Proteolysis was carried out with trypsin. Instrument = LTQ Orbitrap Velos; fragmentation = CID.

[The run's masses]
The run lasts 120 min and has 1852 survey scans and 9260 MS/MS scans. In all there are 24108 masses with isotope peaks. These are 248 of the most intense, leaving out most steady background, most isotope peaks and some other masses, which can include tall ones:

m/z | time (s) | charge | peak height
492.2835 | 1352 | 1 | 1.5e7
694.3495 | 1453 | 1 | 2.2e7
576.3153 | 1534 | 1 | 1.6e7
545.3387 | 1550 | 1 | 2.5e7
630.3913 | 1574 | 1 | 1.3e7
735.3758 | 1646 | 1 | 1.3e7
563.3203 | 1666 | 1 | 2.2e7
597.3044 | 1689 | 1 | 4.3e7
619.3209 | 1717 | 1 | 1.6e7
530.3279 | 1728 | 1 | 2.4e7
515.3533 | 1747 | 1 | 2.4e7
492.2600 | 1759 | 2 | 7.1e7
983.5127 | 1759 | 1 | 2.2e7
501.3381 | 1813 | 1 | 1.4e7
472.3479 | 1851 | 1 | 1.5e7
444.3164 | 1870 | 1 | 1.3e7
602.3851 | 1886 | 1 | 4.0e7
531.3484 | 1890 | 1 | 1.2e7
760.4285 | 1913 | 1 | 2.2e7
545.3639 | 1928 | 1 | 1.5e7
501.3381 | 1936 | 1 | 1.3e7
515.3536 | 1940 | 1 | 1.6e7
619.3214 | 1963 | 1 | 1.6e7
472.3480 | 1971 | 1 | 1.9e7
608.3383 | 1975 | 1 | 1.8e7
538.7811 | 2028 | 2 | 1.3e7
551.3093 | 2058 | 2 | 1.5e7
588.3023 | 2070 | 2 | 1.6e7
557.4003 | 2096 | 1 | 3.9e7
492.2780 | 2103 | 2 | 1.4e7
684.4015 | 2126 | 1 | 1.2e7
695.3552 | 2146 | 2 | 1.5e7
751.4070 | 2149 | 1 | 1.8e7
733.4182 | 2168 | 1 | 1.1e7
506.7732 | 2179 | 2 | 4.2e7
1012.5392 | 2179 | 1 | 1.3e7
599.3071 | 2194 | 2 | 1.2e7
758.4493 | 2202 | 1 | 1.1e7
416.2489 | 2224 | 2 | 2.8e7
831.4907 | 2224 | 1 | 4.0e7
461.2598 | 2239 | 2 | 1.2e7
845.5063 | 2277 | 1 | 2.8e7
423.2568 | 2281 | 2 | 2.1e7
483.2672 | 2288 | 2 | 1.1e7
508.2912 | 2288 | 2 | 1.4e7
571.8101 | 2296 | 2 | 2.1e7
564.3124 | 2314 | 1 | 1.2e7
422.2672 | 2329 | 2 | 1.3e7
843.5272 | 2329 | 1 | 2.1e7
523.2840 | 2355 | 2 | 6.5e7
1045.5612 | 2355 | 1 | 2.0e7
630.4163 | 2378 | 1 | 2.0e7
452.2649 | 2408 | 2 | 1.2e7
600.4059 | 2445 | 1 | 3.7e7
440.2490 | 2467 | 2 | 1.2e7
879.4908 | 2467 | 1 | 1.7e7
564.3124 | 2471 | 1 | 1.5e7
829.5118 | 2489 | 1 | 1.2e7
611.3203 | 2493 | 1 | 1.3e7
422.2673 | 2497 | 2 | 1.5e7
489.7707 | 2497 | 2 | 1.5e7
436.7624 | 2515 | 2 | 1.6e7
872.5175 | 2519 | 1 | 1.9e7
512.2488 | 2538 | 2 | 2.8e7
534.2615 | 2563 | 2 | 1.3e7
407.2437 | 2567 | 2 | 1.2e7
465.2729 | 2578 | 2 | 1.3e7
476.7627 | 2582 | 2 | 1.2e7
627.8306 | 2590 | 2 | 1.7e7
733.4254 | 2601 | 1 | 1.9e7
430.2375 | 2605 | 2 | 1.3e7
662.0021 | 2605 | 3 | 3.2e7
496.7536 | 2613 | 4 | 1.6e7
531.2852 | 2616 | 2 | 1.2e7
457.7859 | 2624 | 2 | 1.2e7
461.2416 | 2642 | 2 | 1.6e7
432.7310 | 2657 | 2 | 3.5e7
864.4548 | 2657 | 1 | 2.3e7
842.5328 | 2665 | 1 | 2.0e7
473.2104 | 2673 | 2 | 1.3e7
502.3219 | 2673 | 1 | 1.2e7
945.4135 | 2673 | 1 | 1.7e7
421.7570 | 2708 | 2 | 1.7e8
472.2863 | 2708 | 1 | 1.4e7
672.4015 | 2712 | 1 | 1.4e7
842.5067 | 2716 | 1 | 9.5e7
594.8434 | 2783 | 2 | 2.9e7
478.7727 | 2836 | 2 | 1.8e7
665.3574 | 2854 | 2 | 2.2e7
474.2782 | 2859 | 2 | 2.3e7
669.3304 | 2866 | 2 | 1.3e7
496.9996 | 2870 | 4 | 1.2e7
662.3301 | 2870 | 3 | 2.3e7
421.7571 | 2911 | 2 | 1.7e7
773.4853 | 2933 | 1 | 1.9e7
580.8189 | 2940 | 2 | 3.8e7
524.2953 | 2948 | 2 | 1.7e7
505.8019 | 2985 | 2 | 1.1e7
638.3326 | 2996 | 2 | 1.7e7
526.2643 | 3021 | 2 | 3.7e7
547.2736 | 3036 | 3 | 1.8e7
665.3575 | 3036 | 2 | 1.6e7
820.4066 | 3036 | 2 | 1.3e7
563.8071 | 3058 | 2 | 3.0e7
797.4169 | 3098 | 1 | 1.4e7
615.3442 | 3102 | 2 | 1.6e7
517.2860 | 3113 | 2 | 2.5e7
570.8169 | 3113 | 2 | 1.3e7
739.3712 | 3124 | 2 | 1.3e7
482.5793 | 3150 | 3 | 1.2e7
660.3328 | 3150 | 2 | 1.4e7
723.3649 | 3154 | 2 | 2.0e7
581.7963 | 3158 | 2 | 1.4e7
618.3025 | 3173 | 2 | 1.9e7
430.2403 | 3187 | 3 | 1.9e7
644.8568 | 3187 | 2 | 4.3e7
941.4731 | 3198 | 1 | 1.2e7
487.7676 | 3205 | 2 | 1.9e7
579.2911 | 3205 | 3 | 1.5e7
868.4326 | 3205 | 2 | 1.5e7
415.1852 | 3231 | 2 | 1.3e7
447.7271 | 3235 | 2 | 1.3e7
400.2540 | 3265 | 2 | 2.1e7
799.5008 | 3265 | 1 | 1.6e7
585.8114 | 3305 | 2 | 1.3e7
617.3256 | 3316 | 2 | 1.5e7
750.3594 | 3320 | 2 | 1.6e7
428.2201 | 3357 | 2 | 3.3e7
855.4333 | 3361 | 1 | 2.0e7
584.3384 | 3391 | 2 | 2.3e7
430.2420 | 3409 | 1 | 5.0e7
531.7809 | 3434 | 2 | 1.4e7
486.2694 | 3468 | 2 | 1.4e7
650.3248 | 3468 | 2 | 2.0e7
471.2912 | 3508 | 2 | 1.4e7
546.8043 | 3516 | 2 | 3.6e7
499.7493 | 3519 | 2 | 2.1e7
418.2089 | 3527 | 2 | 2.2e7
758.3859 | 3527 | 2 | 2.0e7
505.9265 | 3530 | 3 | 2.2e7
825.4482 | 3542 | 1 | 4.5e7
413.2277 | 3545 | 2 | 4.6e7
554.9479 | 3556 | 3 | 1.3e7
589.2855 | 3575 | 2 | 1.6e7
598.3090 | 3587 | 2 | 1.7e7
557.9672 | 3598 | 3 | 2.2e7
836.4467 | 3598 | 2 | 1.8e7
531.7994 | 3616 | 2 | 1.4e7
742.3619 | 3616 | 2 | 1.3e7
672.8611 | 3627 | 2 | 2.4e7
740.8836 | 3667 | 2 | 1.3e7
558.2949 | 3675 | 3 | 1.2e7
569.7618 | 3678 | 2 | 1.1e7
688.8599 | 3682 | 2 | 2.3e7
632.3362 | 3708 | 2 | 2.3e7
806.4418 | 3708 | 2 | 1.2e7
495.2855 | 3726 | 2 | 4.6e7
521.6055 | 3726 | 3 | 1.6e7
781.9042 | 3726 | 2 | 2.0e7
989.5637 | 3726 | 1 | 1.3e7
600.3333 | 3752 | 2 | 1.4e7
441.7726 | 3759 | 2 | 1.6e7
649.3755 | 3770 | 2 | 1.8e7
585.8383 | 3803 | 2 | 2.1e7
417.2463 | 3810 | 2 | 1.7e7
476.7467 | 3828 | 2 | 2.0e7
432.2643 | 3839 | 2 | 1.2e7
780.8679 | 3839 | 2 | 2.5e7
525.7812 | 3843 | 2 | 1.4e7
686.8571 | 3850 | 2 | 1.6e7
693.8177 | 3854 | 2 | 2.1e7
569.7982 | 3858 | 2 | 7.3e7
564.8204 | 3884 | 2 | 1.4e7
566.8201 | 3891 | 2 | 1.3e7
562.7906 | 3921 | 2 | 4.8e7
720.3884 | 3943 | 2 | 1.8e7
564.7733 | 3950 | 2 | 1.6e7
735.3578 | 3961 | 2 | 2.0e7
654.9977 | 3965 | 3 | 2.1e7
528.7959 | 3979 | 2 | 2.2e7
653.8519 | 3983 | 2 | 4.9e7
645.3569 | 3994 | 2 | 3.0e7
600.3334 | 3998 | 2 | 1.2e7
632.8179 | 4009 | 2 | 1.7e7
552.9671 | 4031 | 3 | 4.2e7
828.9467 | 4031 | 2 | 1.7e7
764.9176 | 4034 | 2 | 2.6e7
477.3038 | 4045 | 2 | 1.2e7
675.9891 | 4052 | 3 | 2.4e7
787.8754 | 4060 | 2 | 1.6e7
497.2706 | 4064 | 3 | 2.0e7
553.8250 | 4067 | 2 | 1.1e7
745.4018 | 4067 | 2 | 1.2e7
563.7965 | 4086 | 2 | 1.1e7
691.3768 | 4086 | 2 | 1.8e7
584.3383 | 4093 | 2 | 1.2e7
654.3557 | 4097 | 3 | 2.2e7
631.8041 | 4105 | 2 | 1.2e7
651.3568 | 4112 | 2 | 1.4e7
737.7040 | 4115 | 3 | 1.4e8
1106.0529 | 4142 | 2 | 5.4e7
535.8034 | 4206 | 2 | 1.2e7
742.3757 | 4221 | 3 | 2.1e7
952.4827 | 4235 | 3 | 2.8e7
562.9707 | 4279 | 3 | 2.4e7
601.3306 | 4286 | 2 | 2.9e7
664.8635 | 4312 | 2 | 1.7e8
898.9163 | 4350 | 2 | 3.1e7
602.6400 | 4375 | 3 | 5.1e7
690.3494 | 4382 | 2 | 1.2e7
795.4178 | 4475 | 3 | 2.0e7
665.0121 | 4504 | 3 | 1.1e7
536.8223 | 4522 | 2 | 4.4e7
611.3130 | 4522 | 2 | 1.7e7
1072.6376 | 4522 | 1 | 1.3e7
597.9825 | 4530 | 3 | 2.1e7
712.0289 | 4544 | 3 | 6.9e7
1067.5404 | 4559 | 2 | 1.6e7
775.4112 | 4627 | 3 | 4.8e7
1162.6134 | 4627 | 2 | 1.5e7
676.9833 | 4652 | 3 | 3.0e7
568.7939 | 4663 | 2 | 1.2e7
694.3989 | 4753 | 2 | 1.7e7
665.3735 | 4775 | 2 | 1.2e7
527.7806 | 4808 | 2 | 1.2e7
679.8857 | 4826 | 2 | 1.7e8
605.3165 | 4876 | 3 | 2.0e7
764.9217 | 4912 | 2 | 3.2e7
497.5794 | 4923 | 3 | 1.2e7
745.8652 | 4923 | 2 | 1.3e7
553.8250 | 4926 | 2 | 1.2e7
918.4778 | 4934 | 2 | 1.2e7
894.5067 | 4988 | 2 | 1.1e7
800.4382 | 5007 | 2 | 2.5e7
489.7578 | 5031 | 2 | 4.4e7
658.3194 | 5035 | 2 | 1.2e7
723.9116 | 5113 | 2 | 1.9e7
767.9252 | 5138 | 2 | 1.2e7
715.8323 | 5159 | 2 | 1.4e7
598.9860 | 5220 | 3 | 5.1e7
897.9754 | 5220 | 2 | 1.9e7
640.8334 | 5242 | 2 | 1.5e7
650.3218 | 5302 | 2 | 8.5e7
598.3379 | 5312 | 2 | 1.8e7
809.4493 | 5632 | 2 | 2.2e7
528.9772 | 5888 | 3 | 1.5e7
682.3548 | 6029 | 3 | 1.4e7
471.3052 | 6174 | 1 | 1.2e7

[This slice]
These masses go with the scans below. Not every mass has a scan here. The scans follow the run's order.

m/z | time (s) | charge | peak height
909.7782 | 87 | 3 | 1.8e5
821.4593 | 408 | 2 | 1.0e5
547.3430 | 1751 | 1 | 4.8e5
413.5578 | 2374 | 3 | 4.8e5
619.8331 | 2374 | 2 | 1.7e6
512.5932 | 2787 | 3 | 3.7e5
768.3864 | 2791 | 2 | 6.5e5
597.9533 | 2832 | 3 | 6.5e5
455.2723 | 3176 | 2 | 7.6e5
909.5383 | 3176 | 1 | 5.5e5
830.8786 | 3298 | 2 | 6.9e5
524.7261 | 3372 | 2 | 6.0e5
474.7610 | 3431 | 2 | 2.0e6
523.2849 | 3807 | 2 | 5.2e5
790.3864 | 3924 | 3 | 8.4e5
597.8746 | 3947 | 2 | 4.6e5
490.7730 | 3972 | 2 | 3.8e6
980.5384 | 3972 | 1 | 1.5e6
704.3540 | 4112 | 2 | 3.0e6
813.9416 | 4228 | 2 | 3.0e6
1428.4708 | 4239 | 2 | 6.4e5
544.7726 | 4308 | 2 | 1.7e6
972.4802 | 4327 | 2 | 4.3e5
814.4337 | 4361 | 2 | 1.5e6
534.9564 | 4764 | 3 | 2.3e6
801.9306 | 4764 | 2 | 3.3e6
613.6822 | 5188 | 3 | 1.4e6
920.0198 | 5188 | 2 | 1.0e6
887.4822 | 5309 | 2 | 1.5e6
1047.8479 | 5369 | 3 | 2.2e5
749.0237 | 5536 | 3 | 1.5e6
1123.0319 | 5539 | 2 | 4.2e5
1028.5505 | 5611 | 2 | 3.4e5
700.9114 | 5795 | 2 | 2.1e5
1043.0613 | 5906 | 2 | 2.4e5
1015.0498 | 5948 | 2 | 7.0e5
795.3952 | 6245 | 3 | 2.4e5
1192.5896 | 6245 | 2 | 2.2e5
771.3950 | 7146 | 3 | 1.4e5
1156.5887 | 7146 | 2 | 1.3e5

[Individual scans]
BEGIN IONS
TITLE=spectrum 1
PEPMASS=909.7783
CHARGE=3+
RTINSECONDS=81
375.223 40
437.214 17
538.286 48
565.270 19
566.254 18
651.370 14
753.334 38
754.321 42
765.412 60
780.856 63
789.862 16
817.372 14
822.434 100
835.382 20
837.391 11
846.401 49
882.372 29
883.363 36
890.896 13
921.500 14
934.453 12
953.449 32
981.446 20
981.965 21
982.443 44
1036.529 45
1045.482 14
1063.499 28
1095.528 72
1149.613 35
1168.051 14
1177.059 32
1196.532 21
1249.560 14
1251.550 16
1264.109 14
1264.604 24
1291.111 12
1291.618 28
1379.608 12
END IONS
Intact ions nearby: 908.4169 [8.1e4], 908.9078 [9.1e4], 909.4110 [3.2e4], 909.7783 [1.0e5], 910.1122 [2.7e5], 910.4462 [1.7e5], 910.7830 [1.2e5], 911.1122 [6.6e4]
Marked peaks:
mz,ion
822.434,y7
765.412,y6
538.286,y4
1036.529,y9
375.223,y3
1149.613,y10
1264.604,y23++ isotope
921.500,y8
1249.560,b12
1264.109,y23++
651.370,y5
Suggested sequence: TVSMTEEGSDLVESLLDVGNLYDLK (prob. 90%)

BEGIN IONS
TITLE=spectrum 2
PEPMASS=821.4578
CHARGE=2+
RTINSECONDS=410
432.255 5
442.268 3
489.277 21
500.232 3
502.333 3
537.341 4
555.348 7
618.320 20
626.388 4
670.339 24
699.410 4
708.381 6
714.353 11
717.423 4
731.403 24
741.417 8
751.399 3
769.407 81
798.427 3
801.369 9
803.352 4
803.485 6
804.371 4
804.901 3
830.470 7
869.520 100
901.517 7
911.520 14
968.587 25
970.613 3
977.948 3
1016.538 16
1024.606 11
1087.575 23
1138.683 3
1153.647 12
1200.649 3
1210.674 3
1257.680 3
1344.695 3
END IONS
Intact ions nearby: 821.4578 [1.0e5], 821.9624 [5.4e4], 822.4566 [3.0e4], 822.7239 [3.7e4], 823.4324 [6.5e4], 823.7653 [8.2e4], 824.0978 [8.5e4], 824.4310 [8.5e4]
Marked peaks:
mz,ion
731.403,y7
1087.575,y11
489.277,y5
618.320,y6
1016.538,y10
911.520,b10
1153.647,b12
1024.606,b11
741.417,b8
555.348,b6
901.517,y9
830.470,y8
708.381,y15++
432.255,y4
537.341,b6-H2O
626.388,b7
1200.649,y12
1210.674,b13
1257.680,y13
1344.695,y14
442.268,b5
Suggested sequence: LIASGIADAVIEGGISR (prob. 99%)

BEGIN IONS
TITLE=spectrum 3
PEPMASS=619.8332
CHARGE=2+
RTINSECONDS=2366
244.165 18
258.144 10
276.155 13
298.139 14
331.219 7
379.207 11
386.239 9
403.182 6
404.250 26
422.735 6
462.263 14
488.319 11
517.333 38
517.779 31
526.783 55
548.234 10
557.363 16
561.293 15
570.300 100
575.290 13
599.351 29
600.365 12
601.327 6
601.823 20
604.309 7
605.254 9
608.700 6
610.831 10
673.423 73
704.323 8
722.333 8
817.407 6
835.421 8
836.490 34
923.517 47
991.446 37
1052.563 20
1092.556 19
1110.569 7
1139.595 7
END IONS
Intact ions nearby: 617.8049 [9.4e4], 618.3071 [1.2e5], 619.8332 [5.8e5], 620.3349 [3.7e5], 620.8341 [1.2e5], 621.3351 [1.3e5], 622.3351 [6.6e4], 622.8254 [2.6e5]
Marked peaks:
mz,ion
570.300,y10++
673.423,y6
526.783,y9++
923.517,y8
517.333,y4
836.490,y7
517.779,y9-H2O++
404.250,y3
1052.563,y9
1092.556,b10
561.293,y10-H2O++
462.263,y8++
298.139,b3-H2O
276.155,y2
610.831,precursor-H2O++
548.234,b5-H2O
258.144,y2-H2O
605.254,b6-H2O
386.239,y3-H2O
722.333,b7
704.323,b7-H2O
835.421,b8
1139.595,y10
403.182,b4
817.407,b8-H2O
Suggested sequence: VSESYGVIKEK (prob. 99%)

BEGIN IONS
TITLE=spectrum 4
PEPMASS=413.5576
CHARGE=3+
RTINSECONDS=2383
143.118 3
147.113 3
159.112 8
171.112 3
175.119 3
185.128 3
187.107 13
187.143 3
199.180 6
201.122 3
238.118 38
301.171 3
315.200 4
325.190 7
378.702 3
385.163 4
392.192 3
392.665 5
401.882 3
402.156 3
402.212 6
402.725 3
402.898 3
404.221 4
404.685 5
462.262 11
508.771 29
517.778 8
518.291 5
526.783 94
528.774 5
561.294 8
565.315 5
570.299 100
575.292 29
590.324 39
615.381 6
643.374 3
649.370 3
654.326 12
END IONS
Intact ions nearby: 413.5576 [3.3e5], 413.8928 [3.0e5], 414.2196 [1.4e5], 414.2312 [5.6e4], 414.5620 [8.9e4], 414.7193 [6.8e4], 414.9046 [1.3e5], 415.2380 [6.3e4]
Same neutral mass as scan 3, at another charge and at about the same time. Shared peaks include that scan's y8++, y9++ and y10++.
Marked peaks:
mz,ion
570.299,y10++
526.783,y9++
187.107,b2
462.262,y8++
561.294,y10-H2O++
517.778,y9-H2O++
159.112,a2
147.113,y1
Suggested sequence: VSESYGVIKEK (prob. 80%)

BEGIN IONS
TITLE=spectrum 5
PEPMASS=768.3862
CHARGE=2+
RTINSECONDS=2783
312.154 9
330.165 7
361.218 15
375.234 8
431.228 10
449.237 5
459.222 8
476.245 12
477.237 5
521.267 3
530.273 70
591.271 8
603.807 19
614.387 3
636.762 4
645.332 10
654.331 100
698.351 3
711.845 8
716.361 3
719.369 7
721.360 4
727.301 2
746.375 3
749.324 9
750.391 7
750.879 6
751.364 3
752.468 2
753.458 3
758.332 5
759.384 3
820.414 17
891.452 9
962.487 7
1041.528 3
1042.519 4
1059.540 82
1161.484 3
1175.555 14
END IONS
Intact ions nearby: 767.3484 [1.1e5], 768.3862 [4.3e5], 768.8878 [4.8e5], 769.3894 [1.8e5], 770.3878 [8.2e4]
Marked peaks:
mz,ion
654.331,y12++
1059.540,y10
530.273,y10++
603.807,y11++
820.414,y7
361.218,y3
1175.555,b11
476.245,y4
891.452,y8
312.154,b3-H2O
711.845,y13++
459.222,b4-H2O
591.271,y5
719.369,y6
962.487,y9
330.165,b3
449.237,a4
477.237,b4
1042.519,b10-H2O
521.267,y10-H2O++
1041.528,y10-H2O
698.351,b7-H2O
716.361,b7
759.384,precursor-H2O++
Suggested sequence: IDTFPAATKDDVSR (prob. 99%)

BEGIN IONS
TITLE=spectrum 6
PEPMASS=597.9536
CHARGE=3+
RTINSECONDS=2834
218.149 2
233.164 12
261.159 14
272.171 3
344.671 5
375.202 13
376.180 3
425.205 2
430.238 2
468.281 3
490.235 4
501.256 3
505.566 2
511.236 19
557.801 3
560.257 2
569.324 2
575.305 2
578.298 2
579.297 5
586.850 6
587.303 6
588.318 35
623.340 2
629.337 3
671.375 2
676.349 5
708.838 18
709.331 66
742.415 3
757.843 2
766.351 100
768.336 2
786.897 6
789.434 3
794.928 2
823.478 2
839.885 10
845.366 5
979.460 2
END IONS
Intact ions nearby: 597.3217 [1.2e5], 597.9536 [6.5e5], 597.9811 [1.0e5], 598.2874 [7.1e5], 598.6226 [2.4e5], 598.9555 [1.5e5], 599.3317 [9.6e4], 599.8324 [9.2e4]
Marked peaks:
mz,ion
766.351,y15++
709.331,y14++
511.236,y15+++
261.159,b2
375.202,b3
233.164,a2
839.885,y16++
560.257,y16+++
757.843,y15-NH3++
Suggested sequence: IFNPDGSEAEKSGN[Deamidated]GLR (prob. 55%)

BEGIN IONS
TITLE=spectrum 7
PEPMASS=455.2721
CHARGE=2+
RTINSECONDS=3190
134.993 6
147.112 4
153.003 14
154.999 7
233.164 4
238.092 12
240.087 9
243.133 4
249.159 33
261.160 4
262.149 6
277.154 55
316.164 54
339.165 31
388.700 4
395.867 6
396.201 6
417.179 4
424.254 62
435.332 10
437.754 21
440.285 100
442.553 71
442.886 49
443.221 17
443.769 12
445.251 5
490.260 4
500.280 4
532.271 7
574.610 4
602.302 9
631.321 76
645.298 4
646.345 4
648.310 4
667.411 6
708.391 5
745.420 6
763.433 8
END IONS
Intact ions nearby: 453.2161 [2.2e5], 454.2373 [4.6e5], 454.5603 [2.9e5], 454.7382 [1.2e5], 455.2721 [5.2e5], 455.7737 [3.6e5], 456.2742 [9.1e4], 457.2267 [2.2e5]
Marked peaks:
mz,ion
440.285,y4
339.165,b3-H2O
763.433,b7
745.420,b7-H2O
667.411,y6
243.133,b2
147.112,y1
Suggested sequence: ELNLPPVK (prob. 90%)

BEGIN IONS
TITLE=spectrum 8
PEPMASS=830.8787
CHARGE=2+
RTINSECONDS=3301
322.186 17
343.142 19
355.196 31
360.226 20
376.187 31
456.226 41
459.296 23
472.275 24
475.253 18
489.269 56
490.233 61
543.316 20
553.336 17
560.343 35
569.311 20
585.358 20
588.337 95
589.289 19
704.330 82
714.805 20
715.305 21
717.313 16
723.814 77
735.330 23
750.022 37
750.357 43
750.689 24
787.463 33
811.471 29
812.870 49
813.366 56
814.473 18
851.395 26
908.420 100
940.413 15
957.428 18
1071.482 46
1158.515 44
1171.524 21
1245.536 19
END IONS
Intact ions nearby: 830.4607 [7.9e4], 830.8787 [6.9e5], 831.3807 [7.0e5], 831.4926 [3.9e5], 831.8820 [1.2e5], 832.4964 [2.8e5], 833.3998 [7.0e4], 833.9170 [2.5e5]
Marked peaks:
mz,ion
908.420,y8
704.330,y6
723.814,y13++
490.233,y4
1071.482,y9
1158.515,y10
851.395,y7
735.330,b7-H2O
715.305,y13-NH3++
1171.524,b11
714.805,y13-H2O++
1245.536,y11
957.428,b9
Suggested sequence: TINSSSYGFDVNNSR (prob. 99%)

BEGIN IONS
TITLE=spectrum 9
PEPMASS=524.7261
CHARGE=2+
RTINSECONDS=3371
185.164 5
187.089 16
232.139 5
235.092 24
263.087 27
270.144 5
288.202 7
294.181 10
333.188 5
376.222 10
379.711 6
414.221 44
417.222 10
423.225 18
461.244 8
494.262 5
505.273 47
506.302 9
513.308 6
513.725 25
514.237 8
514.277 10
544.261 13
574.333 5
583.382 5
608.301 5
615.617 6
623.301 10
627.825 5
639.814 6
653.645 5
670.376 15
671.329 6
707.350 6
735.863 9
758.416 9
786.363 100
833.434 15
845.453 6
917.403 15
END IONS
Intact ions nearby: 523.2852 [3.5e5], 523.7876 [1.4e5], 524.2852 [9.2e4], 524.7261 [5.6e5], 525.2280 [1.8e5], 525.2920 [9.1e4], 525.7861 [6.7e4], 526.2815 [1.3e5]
Marked peaks:
mz,ion
786.363,y6
263.087,b2
235.092,a2
917.403,y7
623.301,y5
494.262,y4
Suggested sequence: MMYEFAEK (prob. 99%)

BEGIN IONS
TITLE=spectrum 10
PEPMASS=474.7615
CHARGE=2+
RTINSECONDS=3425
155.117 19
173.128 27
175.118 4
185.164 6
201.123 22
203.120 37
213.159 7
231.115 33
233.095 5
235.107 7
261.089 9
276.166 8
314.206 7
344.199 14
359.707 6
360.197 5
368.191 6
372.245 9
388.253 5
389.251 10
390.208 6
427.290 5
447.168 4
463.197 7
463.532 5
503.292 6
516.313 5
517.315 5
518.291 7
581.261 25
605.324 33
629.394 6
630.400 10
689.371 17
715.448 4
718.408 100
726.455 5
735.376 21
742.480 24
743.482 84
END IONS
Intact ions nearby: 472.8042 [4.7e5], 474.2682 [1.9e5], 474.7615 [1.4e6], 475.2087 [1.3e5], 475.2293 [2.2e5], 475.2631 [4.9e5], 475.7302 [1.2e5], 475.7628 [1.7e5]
Marked peaks:
mz,ion
718.408,y6
203.120,a2
231.115,b2
605.324,y5
173.128,internal LS-CO
201.123,internal LS
344.199,b3
389.251,y3
276.166,y2
518.291,y4
359.707,y6++
175.118,y1
Suggested sequence: VMLSELTR (prob. 99%)

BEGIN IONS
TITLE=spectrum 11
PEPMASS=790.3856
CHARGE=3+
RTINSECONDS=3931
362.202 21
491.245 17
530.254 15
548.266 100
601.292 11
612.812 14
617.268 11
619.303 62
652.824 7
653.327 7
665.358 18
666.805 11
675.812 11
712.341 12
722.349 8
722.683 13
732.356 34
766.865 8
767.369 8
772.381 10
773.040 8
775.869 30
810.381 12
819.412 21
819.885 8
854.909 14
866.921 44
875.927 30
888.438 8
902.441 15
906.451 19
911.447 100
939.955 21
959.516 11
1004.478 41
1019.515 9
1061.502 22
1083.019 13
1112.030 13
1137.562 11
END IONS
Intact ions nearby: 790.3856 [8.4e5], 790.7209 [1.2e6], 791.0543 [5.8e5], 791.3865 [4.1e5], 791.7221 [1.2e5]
Marked peaks:
mz,ion
911.447,b19++
548.266,y5
619.303,y6
866.921,b18-H2O++
1004.478,b21++
732.356,b15++
875.927,b18++
775.869,b16++
1061.502,b22++
939.955,b20++
819.412,y8
362.202,y3
906.451,y9
665.358,y14-H2O++
491.245,y4
902.441,b19-H2O++
530.254,y5-H2O
1083.019,y22-H2O++
1112.030,b23++
810.381,b17-H2O++
666.805,b14-H2O++
675.812,b14++
601.292,y6-H2O
767.369,b16-H2O++ isotope
888.438,y9-H2O
766.865,b16-H2O++
Suggested sequence: VSSSMSDKAEALSGISSLAGENTK (prob. 90%)

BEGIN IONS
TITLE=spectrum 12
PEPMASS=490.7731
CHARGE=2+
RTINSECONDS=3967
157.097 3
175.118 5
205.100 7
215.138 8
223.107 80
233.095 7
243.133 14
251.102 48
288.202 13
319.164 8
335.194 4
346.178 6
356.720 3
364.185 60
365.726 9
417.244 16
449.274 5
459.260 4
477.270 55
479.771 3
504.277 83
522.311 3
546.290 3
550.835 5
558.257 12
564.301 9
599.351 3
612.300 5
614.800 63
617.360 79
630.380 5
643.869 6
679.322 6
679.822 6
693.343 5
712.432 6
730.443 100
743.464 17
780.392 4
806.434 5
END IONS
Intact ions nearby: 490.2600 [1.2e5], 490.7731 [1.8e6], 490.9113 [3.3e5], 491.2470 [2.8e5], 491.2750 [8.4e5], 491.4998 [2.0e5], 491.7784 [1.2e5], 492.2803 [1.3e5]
Marked peaks:
mz,ion
730.443,y6
504.277,y4
223.107,a2
617.360,y5
364.185,b3
477.270,b4
251.102,b2
417.244,y3
243.133,internal EL
288.202,y2
365.726,y6++
564.301,b5
215.138,internal EL-CO
233.095,b2-H2O
346.178,b3-H2O
712.432,y6-H2O
449.274,a4
175.118,y1
693.343,b6
806.434,b7
459.260,b4-H2O
356.720,y6-H2O++
599.351,y5-H2O
546.290,b5-H2O
Suggested sequence: SYLLSELR (prob. 99%)

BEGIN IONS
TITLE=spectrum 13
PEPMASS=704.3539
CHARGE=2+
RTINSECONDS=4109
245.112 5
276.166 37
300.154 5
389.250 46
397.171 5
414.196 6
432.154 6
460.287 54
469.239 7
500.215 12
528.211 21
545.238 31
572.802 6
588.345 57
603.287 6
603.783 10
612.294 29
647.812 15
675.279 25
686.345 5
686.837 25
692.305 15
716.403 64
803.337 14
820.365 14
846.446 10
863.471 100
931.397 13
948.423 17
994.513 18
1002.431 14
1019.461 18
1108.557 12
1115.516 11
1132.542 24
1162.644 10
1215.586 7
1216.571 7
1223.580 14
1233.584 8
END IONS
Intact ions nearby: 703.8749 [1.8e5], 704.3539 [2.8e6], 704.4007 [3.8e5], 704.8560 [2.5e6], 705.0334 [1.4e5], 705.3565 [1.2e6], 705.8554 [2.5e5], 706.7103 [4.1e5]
Marked peaks:
mz,ion
863.471,y7
716.403,y6
588.345,y5
460.287,y4
389.250,y3
276.166,y2
545.238,b5
612.294,y10++
675.279,b6-NH3
1132.542,b10
528.211,b5-NH3
994.513,y8
1019.461,b9
948.423,b8
647.812,y11++
692.305,b6
803.337,b7-NH3
820.365,b7
1223.580,y10
1002.431,b9-NH3
931.397,b8-NH3
1108.557,y9
1115.516,b10-NH3
603.783,y10-NH3++
846.446,y7-NH3
1233.584,b11
1216.571,b11-NH3
1215.586,b11-H2O
432.154,internal ADNM
414.196,b4
603.287,y10-H2O++
397.171,b4-NH3
300.154,b3
Suggested sequence: IADNMFQQALTR (prob. 99%)

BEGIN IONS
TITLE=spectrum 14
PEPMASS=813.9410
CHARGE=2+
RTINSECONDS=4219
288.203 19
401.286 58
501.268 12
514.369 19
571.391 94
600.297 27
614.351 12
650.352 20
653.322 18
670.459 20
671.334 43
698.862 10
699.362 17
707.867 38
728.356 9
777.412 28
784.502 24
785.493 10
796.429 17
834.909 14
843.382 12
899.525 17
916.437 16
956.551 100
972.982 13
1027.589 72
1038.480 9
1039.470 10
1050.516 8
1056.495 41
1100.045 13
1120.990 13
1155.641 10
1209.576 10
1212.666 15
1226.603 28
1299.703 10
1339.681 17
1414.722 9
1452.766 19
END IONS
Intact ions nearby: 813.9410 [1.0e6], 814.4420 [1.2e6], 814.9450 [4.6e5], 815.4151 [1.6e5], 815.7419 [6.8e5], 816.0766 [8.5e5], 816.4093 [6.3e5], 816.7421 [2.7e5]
Marked peaks:
mz,ion
956.551,y9
571.391,y5
1027.589,y10
401.286,y3
671.334,b7
1056.495,b11
707.867,y14++
1226.603,b13
600.297,b6
784.502,y7
670.459,y6
650.352,y13++
514.369,y4
288.203,y2
1452.766,b15
653.322,b7-H2O
899.525,y8
1339.681,b14
699.362,y14-H2O++ isotope
1212.666,y12
843.382,b9
1209.576,b13-NH3
1299.703,y13
1039.470,b11-NH3
1155.641,y11
698.862,y14-H2O++
728.356,b8
1414.722,y14
1038.480,b11-H2O
Suggested sequence: VLDSGQAGDNVGLLLR (prob. 99%)

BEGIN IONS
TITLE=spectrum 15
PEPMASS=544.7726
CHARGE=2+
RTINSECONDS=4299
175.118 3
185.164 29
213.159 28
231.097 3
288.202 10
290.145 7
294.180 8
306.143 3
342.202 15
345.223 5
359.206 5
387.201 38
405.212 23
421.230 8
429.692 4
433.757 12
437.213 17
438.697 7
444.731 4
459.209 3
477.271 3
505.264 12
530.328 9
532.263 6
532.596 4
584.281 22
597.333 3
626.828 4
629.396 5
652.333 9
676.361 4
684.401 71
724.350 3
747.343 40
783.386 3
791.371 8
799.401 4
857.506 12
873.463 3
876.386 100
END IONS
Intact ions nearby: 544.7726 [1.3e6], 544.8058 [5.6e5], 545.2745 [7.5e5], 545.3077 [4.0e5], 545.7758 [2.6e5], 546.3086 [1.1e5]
Marked peaks:
mz,ion
876.386,y6
747.343,y5
185.164,a2
213.159,b2
584.281,y4
437.213,y3
342.202,b3
505.264,b4
652.333,b5
438.697,y6++
290.145,y2
429.692,y6-H2O++
799.401,b6
477.271,a4
175.118,y1
Suggested sequence: LVEYFFDR (prob. 99%)

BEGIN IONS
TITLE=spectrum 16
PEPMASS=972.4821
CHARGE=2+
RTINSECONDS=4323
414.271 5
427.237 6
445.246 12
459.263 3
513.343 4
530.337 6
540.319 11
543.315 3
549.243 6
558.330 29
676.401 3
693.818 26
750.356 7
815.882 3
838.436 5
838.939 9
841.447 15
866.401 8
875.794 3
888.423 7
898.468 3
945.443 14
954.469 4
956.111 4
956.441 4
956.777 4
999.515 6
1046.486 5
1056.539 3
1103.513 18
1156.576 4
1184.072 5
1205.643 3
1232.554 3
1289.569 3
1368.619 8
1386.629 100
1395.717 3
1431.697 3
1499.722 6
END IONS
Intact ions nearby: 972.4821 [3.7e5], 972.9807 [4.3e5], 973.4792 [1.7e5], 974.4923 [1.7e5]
Marked peaks:
mz,ion
1386.629,y14
558.330,b5
693.818,y14++
1103.513,y11
841.447,b8
945.443,y9
445.246,b4
540.319,b5-H2O
866.401,y17++
1368.619,y14-H2O
750.356,y15++
888.423,y8
1499.722,y15
530.337,a5
549.243,y5
427.237,b4-H2O
999.515,b10
1046.486,y10
898.468,b9
1289.569,y13
815.882,y16++
459.263,internal ITML
1232.554,y12
1056.539,b11
1395.717,b14
Suggested sequence: VITMLPGEGTGPEICEAAR (prob. 99%)

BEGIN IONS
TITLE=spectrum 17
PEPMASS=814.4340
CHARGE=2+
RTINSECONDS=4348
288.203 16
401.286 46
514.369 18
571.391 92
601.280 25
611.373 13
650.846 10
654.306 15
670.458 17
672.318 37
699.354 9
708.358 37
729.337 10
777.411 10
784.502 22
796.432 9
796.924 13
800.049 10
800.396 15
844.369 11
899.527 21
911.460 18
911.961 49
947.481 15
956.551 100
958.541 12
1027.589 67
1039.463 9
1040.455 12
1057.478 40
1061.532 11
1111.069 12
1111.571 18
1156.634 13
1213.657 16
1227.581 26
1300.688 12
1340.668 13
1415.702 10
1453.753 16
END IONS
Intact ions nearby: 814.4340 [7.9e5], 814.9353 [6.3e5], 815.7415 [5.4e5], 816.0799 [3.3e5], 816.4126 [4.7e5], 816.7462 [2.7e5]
Against scan 14, this peptide measures about 0.99 Da heavier. The peaks in common include that scan's y3, y4, y5, y6, y7, y8, y9 and y10. Moved by the same mass: that scan's b6 to 601.280, b7 to 672.318, b8 to 729.337, b9 to 844.369, b11 to 1057.478.
Marked peaks:
mz,ion
956.551,y9
571.391,y5
1027.589,y10
401.286,y3
1057.478,b11
708.358,y14++
672.318,b7
1227.581,b13
601.280,b6
784.502,y7
899.527,y8
514.369,y4
670.458,y6
288.203,y2
1453.753,b15
1213.657,y12
654.306,b7-H2O
1156.634,y11
1340.668,b14
1300.688,y13
1040.455,b11-NH3
844.369,b9
1415.702,y14
650.846,y13++
729.337,b8
1039.463,b11-H2O
699.354,y14-H2O++
Suggested sequence: VLDSGQ[Deamidated]AGDNVGLLLR (prob. 99%)

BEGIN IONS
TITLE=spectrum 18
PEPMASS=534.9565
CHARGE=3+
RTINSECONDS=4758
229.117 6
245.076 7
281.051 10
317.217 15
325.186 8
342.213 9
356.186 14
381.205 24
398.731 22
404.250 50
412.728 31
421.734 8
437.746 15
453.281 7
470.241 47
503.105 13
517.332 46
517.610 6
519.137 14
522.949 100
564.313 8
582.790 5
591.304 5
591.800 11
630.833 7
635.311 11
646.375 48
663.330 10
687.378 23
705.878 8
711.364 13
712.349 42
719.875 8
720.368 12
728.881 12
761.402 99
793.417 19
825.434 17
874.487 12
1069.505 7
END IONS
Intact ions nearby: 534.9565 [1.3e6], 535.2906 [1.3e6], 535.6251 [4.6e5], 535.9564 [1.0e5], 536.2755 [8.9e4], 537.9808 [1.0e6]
Marked peaks:
mz,ion
761.402,y7
404.250,y4
646.375,y6
470.241,b8-H2O++
517.332,y5
712.349,b6-NH3
412.728,b7-H2O++
381.205,y7++
687.378,y12++
825.434,b7-NH3
317.217,y3
437.746,y8++
356.186,b6-H2O++
711.364,b6-H2O
874.487,y8
728.881,b13++
720.368,b13-NH3++
635.311,b11-NH3++
591.800,b10-NH3++
663.330,b12-H2O++
719.875,b13-H2O++
325.186,b3-H2O
421.734,b7++
630.833,y11++
453.281,b4-H2O
245.076,internal DE
1069.505,b9-NH3
229.117,internal ID
591.304,b10-H2O++
Suggested sequence: QTLKEEIDEISGLK (prob. 99%)

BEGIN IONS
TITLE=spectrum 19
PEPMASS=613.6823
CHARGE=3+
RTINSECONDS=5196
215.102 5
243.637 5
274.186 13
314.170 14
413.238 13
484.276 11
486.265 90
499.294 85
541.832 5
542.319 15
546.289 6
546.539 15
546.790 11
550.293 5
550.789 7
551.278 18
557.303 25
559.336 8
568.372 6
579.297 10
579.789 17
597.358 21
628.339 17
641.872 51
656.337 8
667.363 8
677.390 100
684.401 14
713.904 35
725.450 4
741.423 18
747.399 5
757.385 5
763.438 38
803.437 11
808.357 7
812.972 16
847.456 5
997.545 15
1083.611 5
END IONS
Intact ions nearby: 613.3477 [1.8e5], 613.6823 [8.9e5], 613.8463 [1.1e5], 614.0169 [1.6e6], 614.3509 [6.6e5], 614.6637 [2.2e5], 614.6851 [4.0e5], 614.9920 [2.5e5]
Marked peaks:
mz,ion
677.390,b13++
486.265,y4
641.872,b12++
763.438,y14++
713.904,y13++
557.303,y5
597.358,b6
628.339,y6
812.972,y15++
542.319,y15+++
314.170,b3
274.186,y2
413.238,b4
484.276,b5
215.102,b2
541.832,b10++
757.385,y7
243.637,y4++
725.450,b7
Suggested sequence: DVVVALKPFLEAAPDVR (prob. 99%)

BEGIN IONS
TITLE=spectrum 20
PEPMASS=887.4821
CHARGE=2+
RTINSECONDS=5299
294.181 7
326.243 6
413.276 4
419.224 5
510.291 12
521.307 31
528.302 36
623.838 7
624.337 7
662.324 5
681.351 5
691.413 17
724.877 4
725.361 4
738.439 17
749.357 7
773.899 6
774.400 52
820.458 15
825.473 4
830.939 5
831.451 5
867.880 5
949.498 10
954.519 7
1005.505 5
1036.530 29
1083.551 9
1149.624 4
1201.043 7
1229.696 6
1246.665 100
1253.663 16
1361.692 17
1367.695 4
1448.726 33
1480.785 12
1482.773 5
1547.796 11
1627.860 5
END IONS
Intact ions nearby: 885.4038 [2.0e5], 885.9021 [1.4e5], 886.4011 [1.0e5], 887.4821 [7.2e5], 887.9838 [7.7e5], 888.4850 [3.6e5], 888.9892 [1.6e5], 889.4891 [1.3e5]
Marked peaks:
mz,ion
1246.665,y11
774.400,y14++
528.302,b5
1448.726,y13
521.307,y4
1036.530,y9
738.439,b7
691.413,y6
1361.692,y12
1253.663,b12
820.458,y7
1480.785,b14
510.291,b5-H2O
1547.796,y14
949.498,y8
1083.551,b10
294.181,y2
954.519,b9
624.337,y11++ isotope
623.838,y11++
326.243,b3
1627.860,b15
681.351,y12++
830.939,y15++
825.473,b8
413.276,b4
1367.695,b13
1149.624,y10
Suggested sequence: ILVSDPISEEGINIFK (prob. 99%)

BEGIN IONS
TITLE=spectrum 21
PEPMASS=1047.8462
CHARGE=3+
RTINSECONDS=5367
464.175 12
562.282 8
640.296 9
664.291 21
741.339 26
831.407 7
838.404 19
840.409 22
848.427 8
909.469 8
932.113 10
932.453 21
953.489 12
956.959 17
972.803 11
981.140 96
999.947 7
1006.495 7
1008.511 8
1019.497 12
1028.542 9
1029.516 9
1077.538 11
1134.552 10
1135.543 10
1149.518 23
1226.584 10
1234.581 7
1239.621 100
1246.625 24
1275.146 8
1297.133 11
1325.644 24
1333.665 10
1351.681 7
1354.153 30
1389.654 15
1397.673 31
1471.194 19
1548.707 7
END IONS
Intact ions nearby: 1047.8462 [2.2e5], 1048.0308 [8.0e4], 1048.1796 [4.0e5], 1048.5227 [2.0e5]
Marked peaks:
mz,ion
1239.621,y26++
981.140,y31+++
1397.673,y30++
1354.153,y29++
1325.644,y28++
664.291,b7
932.453,y30+++ isotope
1471.194,y31++
956.959,y20++
1297.133,y27++
1077.538,y23++
1134.552,y24++
932.113,y30+++
1006.495,y21++
Suggested sequence: TVFSGGN[Deamidated]PLNAAVGAGVLTLGDSHGGAIEQ[Deamidated]CAR (prob. 90%)

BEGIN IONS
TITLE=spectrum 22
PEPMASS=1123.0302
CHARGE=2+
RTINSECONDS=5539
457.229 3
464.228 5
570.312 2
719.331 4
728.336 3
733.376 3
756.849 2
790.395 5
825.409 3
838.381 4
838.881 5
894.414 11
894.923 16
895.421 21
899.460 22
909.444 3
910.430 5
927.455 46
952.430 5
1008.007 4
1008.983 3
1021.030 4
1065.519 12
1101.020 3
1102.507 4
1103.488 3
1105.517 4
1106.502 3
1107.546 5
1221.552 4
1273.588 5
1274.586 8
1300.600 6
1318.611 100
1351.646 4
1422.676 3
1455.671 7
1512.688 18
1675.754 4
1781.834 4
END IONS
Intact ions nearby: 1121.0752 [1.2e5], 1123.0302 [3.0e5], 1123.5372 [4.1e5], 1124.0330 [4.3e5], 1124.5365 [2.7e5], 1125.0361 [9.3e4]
Marked peaks:
mz,ion
1318.611,y12
927.455,b8
899.460,a8
895.421,y16++ isotope
1512.688,y14
894.923,y16++
1065.519,y19++
894.414,y8
1455.671,y13
1300.600,y12-H2O
790.395,b7
1107.546,b10-H2O
464.228,y4
838.881,y15++ isotope
952.430,y17++
1221.552,y11
1351.646,b12
1675.754,y15
1781.834,b16
838.381,y15++
1102.507,y10-H2O
719.331,y13-H2O++
1008.983,y18++
909.444,b8-H2O
733.376,b6
728.336,y13++
1103.488,y10-NH3
457.229,b4
1422.676,b13
756.849,y14++
570.312,b5
Suggested sequence: DLLDLYGHPTPEAMVESAMR (prob. 99%)

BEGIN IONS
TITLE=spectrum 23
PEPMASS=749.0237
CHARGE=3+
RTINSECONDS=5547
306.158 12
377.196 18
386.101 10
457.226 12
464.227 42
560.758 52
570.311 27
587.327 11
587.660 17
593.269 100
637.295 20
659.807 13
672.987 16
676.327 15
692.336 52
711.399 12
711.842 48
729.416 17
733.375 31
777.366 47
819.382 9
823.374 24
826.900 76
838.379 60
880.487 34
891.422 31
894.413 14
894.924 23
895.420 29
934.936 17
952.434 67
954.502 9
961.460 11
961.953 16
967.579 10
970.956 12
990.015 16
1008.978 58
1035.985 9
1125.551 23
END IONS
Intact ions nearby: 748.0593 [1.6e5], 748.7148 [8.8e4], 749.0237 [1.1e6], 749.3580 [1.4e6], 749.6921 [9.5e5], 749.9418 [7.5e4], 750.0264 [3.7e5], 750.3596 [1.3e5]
Same neutral mass as scan 22, at another charge and at about the same time. Shared peaks include that scan's b5, b6, y4, y8, y15++, y16++, y17++ and y18++.
Marked peaks:
mz,ion
593.269,y5
826.900,b15++
952.434,y17++
838.379,y15++
1008.978,y18++
560.758,y10++
692.336,y6
711.842,b13++
777.366,b14++
464.227,y4
733.375,b6
891.422,b16++
895.420,y16++ isotope
570.311,b5
823.374,y7
894.924,y16++
1125.551,b10
377.196,y3
934.936,b17++
672.987,y18+++
676.327,b12++
894.413,y8
659.807,y12++
457.226,b4
306.158,y2
Suggested sequence: DLLDLYGHPTPEAMVESAMR (prob. 99%)

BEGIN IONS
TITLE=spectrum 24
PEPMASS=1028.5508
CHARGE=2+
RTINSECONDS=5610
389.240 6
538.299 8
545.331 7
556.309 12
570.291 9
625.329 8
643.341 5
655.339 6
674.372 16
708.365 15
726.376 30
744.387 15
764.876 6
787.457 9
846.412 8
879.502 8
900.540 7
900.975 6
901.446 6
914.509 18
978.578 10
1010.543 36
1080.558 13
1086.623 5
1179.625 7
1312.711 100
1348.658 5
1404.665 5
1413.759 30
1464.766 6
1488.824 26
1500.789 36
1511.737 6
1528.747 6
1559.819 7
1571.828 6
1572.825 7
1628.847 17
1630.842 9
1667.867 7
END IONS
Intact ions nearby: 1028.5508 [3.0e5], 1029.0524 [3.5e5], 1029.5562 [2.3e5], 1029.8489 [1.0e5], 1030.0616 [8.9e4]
Marked peaks:
mz,ion
1312.711,y11
1500.789,y13
726.376,b9-H2O
1413.759,y12
1628.847,y15
674.372,y6
744.387,b9
556.309,b7
787.457,y7
538.299,b7-H2O
625.329,b8-H2O
900.540,y8
545.331,y5
1572.825,y14 isotope
1667.867,b17
389.240,y3
900.975,y17++
1571.828,y14
1086.623,y9
643.341,b8
Suggested sequence: VGVTAGASTPEWLIEGVIEK (prob. 99%)

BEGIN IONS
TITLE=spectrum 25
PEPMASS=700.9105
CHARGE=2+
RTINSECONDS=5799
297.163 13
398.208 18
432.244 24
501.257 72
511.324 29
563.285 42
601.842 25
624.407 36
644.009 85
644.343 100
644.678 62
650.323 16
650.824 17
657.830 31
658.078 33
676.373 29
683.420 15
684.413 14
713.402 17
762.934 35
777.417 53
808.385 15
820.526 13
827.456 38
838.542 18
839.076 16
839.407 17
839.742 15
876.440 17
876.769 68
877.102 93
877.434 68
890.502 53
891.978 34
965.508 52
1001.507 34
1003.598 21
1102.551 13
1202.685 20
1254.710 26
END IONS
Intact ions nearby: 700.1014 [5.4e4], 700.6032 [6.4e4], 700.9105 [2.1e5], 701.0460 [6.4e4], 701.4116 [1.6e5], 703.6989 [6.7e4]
Marked peaks:
mz,ion
777.417,y7
890.502,y8
563.285,y5
624.407,b6
511.324,b5
676.373,y6
1254.710,b12
601.842,y11++
432.244,y4
1202.685,y11
838.542,b8
820.526,b8-H2O
Suggested sequence: VVAQLLTLMDGLK (prob. 99%)

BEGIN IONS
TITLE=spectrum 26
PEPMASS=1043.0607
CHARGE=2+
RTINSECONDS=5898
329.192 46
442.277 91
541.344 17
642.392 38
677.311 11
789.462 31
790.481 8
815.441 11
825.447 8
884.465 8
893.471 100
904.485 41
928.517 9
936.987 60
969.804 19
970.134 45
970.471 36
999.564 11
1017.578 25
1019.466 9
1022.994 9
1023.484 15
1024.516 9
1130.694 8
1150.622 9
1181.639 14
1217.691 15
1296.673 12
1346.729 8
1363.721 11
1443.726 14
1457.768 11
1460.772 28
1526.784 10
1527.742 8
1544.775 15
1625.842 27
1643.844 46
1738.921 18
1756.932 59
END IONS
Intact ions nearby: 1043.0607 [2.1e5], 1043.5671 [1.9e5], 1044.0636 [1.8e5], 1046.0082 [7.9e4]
Marked peaks:
mz,ion
893.471,y16++
442.277,y4
936.987,y17++
1756.932,b16
1643.844,b15
329.192,y3
904.485,y8
642.392,y6
789.462,y7
1460.772,y13
1625.842,b15-H2O
1017.578,y9
1738.921,b16-H2O
541.344,y5
1544.775,b14
1217.691,y11
1443.726,b13
1181.639,b11
1296.673,b12
999.564,y9-H2O
1526.784,b14-H2O
1346.729,y12
884.465,y16-H2O++
1527.742,b14-NH3
Suggested sequence: VLSPDINESLLDFTVLPGR (prob. 99%)

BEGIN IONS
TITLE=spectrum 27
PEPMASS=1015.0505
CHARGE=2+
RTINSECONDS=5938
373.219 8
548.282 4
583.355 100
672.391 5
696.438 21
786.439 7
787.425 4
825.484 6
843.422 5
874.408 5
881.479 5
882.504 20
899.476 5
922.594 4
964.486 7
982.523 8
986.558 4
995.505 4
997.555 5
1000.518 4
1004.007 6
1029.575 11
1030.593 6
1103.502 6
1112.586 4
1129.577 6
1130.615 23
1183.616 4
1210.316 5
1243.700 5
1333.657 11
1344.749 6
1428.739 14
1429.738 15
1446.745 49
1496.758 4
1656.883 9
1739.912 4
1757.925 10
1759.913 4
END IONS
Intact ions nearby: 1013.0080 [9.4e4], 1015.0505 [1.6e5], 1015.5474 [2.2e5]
Marked peaks:
mz,ion
583.355,y5
1446.745,b14
1130.615,y10
696.438,y6
882.504,y8
1429.738,b14-H2O isotope
1428.739,b14-H2O
1029.575,y9
1333.657,b13
1757.925,b17
1656.883,b16
373.219,y3
982.523,b10-H2O
825.484,y7
1129.577,b11-H2O
1344.749,y12
881.479,b9-H2O
1243.700,y11
899.476,b9
1739.912,b17-H2O
1000.518,b10
787.425,y15++
Suggested sequence: N[Deamidated]LLNGTATLTFGELPLTPR (prob. 65%) or NLLN[Deamidated]GTATLTFGELPLTPR (prob. 35%)

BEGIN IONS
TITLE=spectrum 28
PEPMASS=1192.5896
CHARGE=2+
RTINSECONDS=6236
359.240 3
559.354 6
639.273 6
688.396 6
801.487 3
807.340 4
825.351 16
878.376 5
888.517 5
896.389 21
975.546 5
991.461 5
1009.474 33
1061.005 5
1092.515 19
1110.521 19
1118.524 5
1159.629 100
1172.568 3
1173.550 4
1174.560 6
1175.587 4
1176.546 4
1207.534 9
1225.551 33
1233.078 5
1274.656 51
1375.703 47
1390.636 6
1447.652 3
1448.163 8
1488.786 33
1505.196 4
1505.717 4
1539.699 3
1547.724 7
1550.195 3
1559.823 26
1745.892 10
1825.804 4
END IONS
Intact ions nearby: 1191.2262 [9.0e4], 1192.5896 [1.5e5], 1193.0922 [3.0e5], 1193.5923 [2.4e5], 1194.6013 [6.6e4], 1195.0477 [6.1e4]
Marked peaks:
mz,ion
1159.629,y11
1274.656,y12
1375.703,y13
1225.551,b11
1009.474,b9
1488.786,y14
1559.823,y15
896.389,b8
1110.521,b10
1092.515,b10-H2O
825.351,b7
1745.892,y16
1207.534,b11-H2O
688.396,y6
639.273,b6
559.354,y5
975.546,y9
991.461,b9-H2O
878.376,b8-H2O
888.517,y8
807.340,b7-H2O
359.240,y3
801.487,y7
Suggested sequence: AAGEYFWALTDPSSSLESLAIR (prob. 99%)

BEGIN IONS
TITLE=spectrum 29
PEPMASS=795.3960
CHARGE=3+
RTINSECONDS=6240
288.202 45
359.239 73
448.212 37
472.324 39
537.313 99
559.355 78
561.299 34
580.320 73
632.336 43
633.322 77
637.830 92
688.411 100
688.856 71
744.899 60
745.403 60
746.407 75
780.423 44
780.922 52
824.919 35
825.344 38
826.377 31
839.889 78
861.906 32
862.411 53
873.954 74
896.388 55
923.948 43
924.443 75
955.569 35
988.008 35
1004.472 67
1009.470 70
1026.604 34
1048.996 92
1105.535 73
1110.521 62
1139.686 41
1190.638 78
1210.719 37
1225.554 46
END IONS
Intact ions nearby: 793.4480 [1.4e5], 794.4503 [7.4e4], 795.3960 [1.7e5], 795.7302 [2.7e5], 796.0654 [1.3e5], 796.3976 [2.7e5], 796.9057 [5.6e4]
The same neutral mass as scan 28, in a different charge state and at about the same time. Shared peaks include that scan's b7, b8, b9, b10, b11, y3, y5 and y6.
Marked peaks:
mz,ion
688.411,y6
637.830,y12++
559.355,y5
580.320,y11++
359.239,y3
1009.470,b9
1110.521,b10
745.403,y14++ isotope
744.899,y14++
896.388,b8
780.922,y15++ isotope
1225.554,b11
288.202,y2
780.423,y15++
472.324,y4
825.344,b7
Suggested sequence: AAGEYFWALTDPSSSLESLAIR (prob. 90%)

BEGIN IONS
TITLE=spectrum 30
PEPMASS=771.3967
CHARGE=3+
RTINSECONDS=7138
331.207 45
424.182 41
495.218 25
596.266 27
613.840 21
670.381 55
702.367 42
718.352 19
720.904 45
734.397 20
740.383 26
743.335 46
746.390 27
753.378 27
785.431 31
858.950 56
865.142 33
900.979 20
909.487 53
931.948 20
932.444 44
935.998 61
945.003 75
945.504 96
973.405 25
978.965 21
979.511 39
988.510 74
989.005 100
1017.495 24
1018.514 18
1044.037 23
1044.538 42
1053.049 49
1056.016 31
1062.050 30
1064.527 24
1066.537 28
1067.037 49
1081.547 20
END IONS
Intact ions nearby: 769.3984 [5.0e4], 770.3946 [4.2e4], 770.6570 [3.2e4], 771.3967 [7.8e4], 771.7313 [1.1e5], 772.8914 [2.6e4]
Marked peaks:
mz,ion
989.005,b20++ isotope
945.504,b19++ isotope
945.003,b19++
988.510,b20++
935.998,b19-H2O++
858.950,b17++
670.381,b14++
909.487,b18++
1053.049,b21-H2O++
743.335,y7
720.904,b15++
424.182,y4
979.511,b20-H2O++
785.431,b16++
1056.016,y21-NH3++
1062.050,b21++
596.266,y6
495.218,y5
1064.527,y21++
613.840,b13++
900.979,b18-NH3++
Suggested sequence: ALSDATVANLKAALTEFTASFNG (prob. 90%)

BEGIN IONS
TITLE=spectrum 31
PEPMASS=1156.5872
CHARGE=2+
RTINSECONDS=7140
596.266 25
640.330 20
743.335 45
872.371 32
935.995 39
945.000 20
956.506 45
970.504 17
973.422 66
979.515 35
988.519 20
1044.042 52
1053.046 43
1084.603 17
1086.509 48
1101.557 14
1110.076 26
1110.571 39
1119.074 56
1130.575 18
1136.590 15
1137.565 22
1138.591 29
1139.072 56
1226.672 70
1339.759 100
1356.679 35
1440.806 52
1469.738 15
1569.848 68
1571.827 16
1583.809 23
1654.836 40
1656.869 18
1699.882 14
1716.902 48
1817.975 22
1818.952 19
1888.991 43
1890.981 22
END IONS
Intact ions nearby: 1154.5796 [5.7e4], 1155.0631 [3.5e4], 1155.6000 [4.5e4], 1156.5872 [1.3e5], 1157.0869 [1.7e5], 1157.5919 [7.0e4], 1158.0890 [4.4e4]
Same neutral mass as scan 30, at another charge and at about the same time. Shared peaks include scan 30's b19++, b20++, y6 and y7.
Marked peaks:
mz,ion
1339.759,b14
1226.672,b13
1569.848,b16
973.422,y9
1119.074,b22++
1440.806,b15
1716.902,b17
1086.509,y10
743.335,y7
956.506,b10
1888.991,b19
1053.046,b21-H2O++
1654.836,y16
1110.571,b22-NH3++
935.995,b19-H2O++
979.515,b20-H2O++
1356.679,y13
872.371,y8
1138.591,b12-NH3
1110.076,b22-H2O++
596.266,y6
1583.809,y15
1817.975,b18
988.519,b20++
640.330,b7-H2O
945.000,b19++
1084.603,b11
1469.738,y14
1699.882,b17-NH3
Suggested sequence: ALSDATVANLKAALTEFTASFNG (prob. 99%)

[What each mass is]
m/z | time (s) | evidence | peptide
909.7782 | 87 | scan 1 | TVSMTEEGSDLVESLLDVGNLYDLK
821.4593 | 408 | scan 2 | LIASGIADAVIEGGISR
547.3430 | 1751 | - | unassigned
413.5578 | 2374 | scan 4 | VSESYGVIKEK (uncertain)
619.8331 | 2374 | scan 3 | VSESYGVIKEK
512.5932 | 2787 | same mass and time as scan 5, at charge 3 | IDTFPAATKDDVSR
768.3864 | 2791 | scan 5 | IDTFPAATKDDVSR
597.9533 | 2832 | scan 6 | IFNPDGSEAEKSGN[Deamidated]GLR (uncertain)
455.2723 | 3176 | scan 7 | ELNLPPVK
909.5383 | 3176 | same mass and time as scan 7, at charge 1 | ELNLPPVK
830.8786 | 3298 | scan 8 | TINSSSYGFDVNNSR
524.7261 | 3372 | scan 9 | MMYEFAEK
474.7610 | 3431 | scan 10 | VMLSELTR
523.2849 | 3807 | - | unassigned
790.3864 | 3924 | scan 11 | VSSSMSDKAEALSGISSLAGENTK
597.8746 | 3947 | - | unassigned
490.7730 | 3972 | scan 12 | SYLLSELR
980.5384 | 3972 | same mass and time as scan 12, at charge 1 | SYLLSELR
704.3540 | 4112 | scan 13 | IADNMFQQALTR
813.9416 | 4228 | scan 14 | VLDSGQAGDNVGLLLR
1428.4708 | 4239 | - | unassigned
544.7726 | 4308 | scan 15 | LVEYFFDR
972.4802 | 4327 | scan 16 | VITMLPGEGTGPEICEAAR
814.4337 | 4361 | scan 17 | VLDSGQ[Deamidated]AGDNVGLLLR
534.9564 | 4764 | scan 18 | QTLKEEIDEISGLK
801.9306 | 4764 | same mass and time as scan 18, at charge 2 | QTLKEEIDEISGLK
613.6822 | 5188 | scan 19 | DVVVALKPFLEAAPDVR
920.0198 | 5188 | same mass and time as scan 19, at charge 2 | DVVVALKPFLEAAPDVR
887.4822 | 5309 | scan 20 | ILVSDPISEEGINIFK
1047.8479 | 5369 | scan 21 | TVFSGGN[Deamidated]PLNAAVGAGVLTLGDSHGGAIEQ[Deamidated]CAR
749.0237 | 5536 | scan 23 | DLLDLYGHPTPEAMVESAMR
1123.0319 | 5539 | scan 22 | DLLDLYGHPTPEAMVESAMR
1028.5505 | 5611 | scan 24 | VGVTAGASTPEWLIEGVIEK
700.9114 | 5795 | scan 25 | VVAQLLTLMDGLK
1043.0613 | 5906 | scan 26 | VLSPDINESLLDFTVLPGR
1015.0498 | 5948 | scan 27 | N[Deamidated]LLNGTATLTFGELPLTPR (site uncertain)
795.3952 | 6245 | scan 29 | AAGEYFWALTDPSSSLESLAIR
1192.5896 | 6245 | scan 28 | AAGEYFWALTDPSSSLESLAIR
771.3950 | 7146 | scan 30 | ALSDATVANLKAALTEFTASFNG
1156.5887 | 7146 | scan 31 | ALSDATVANLKAALTEFTASFNG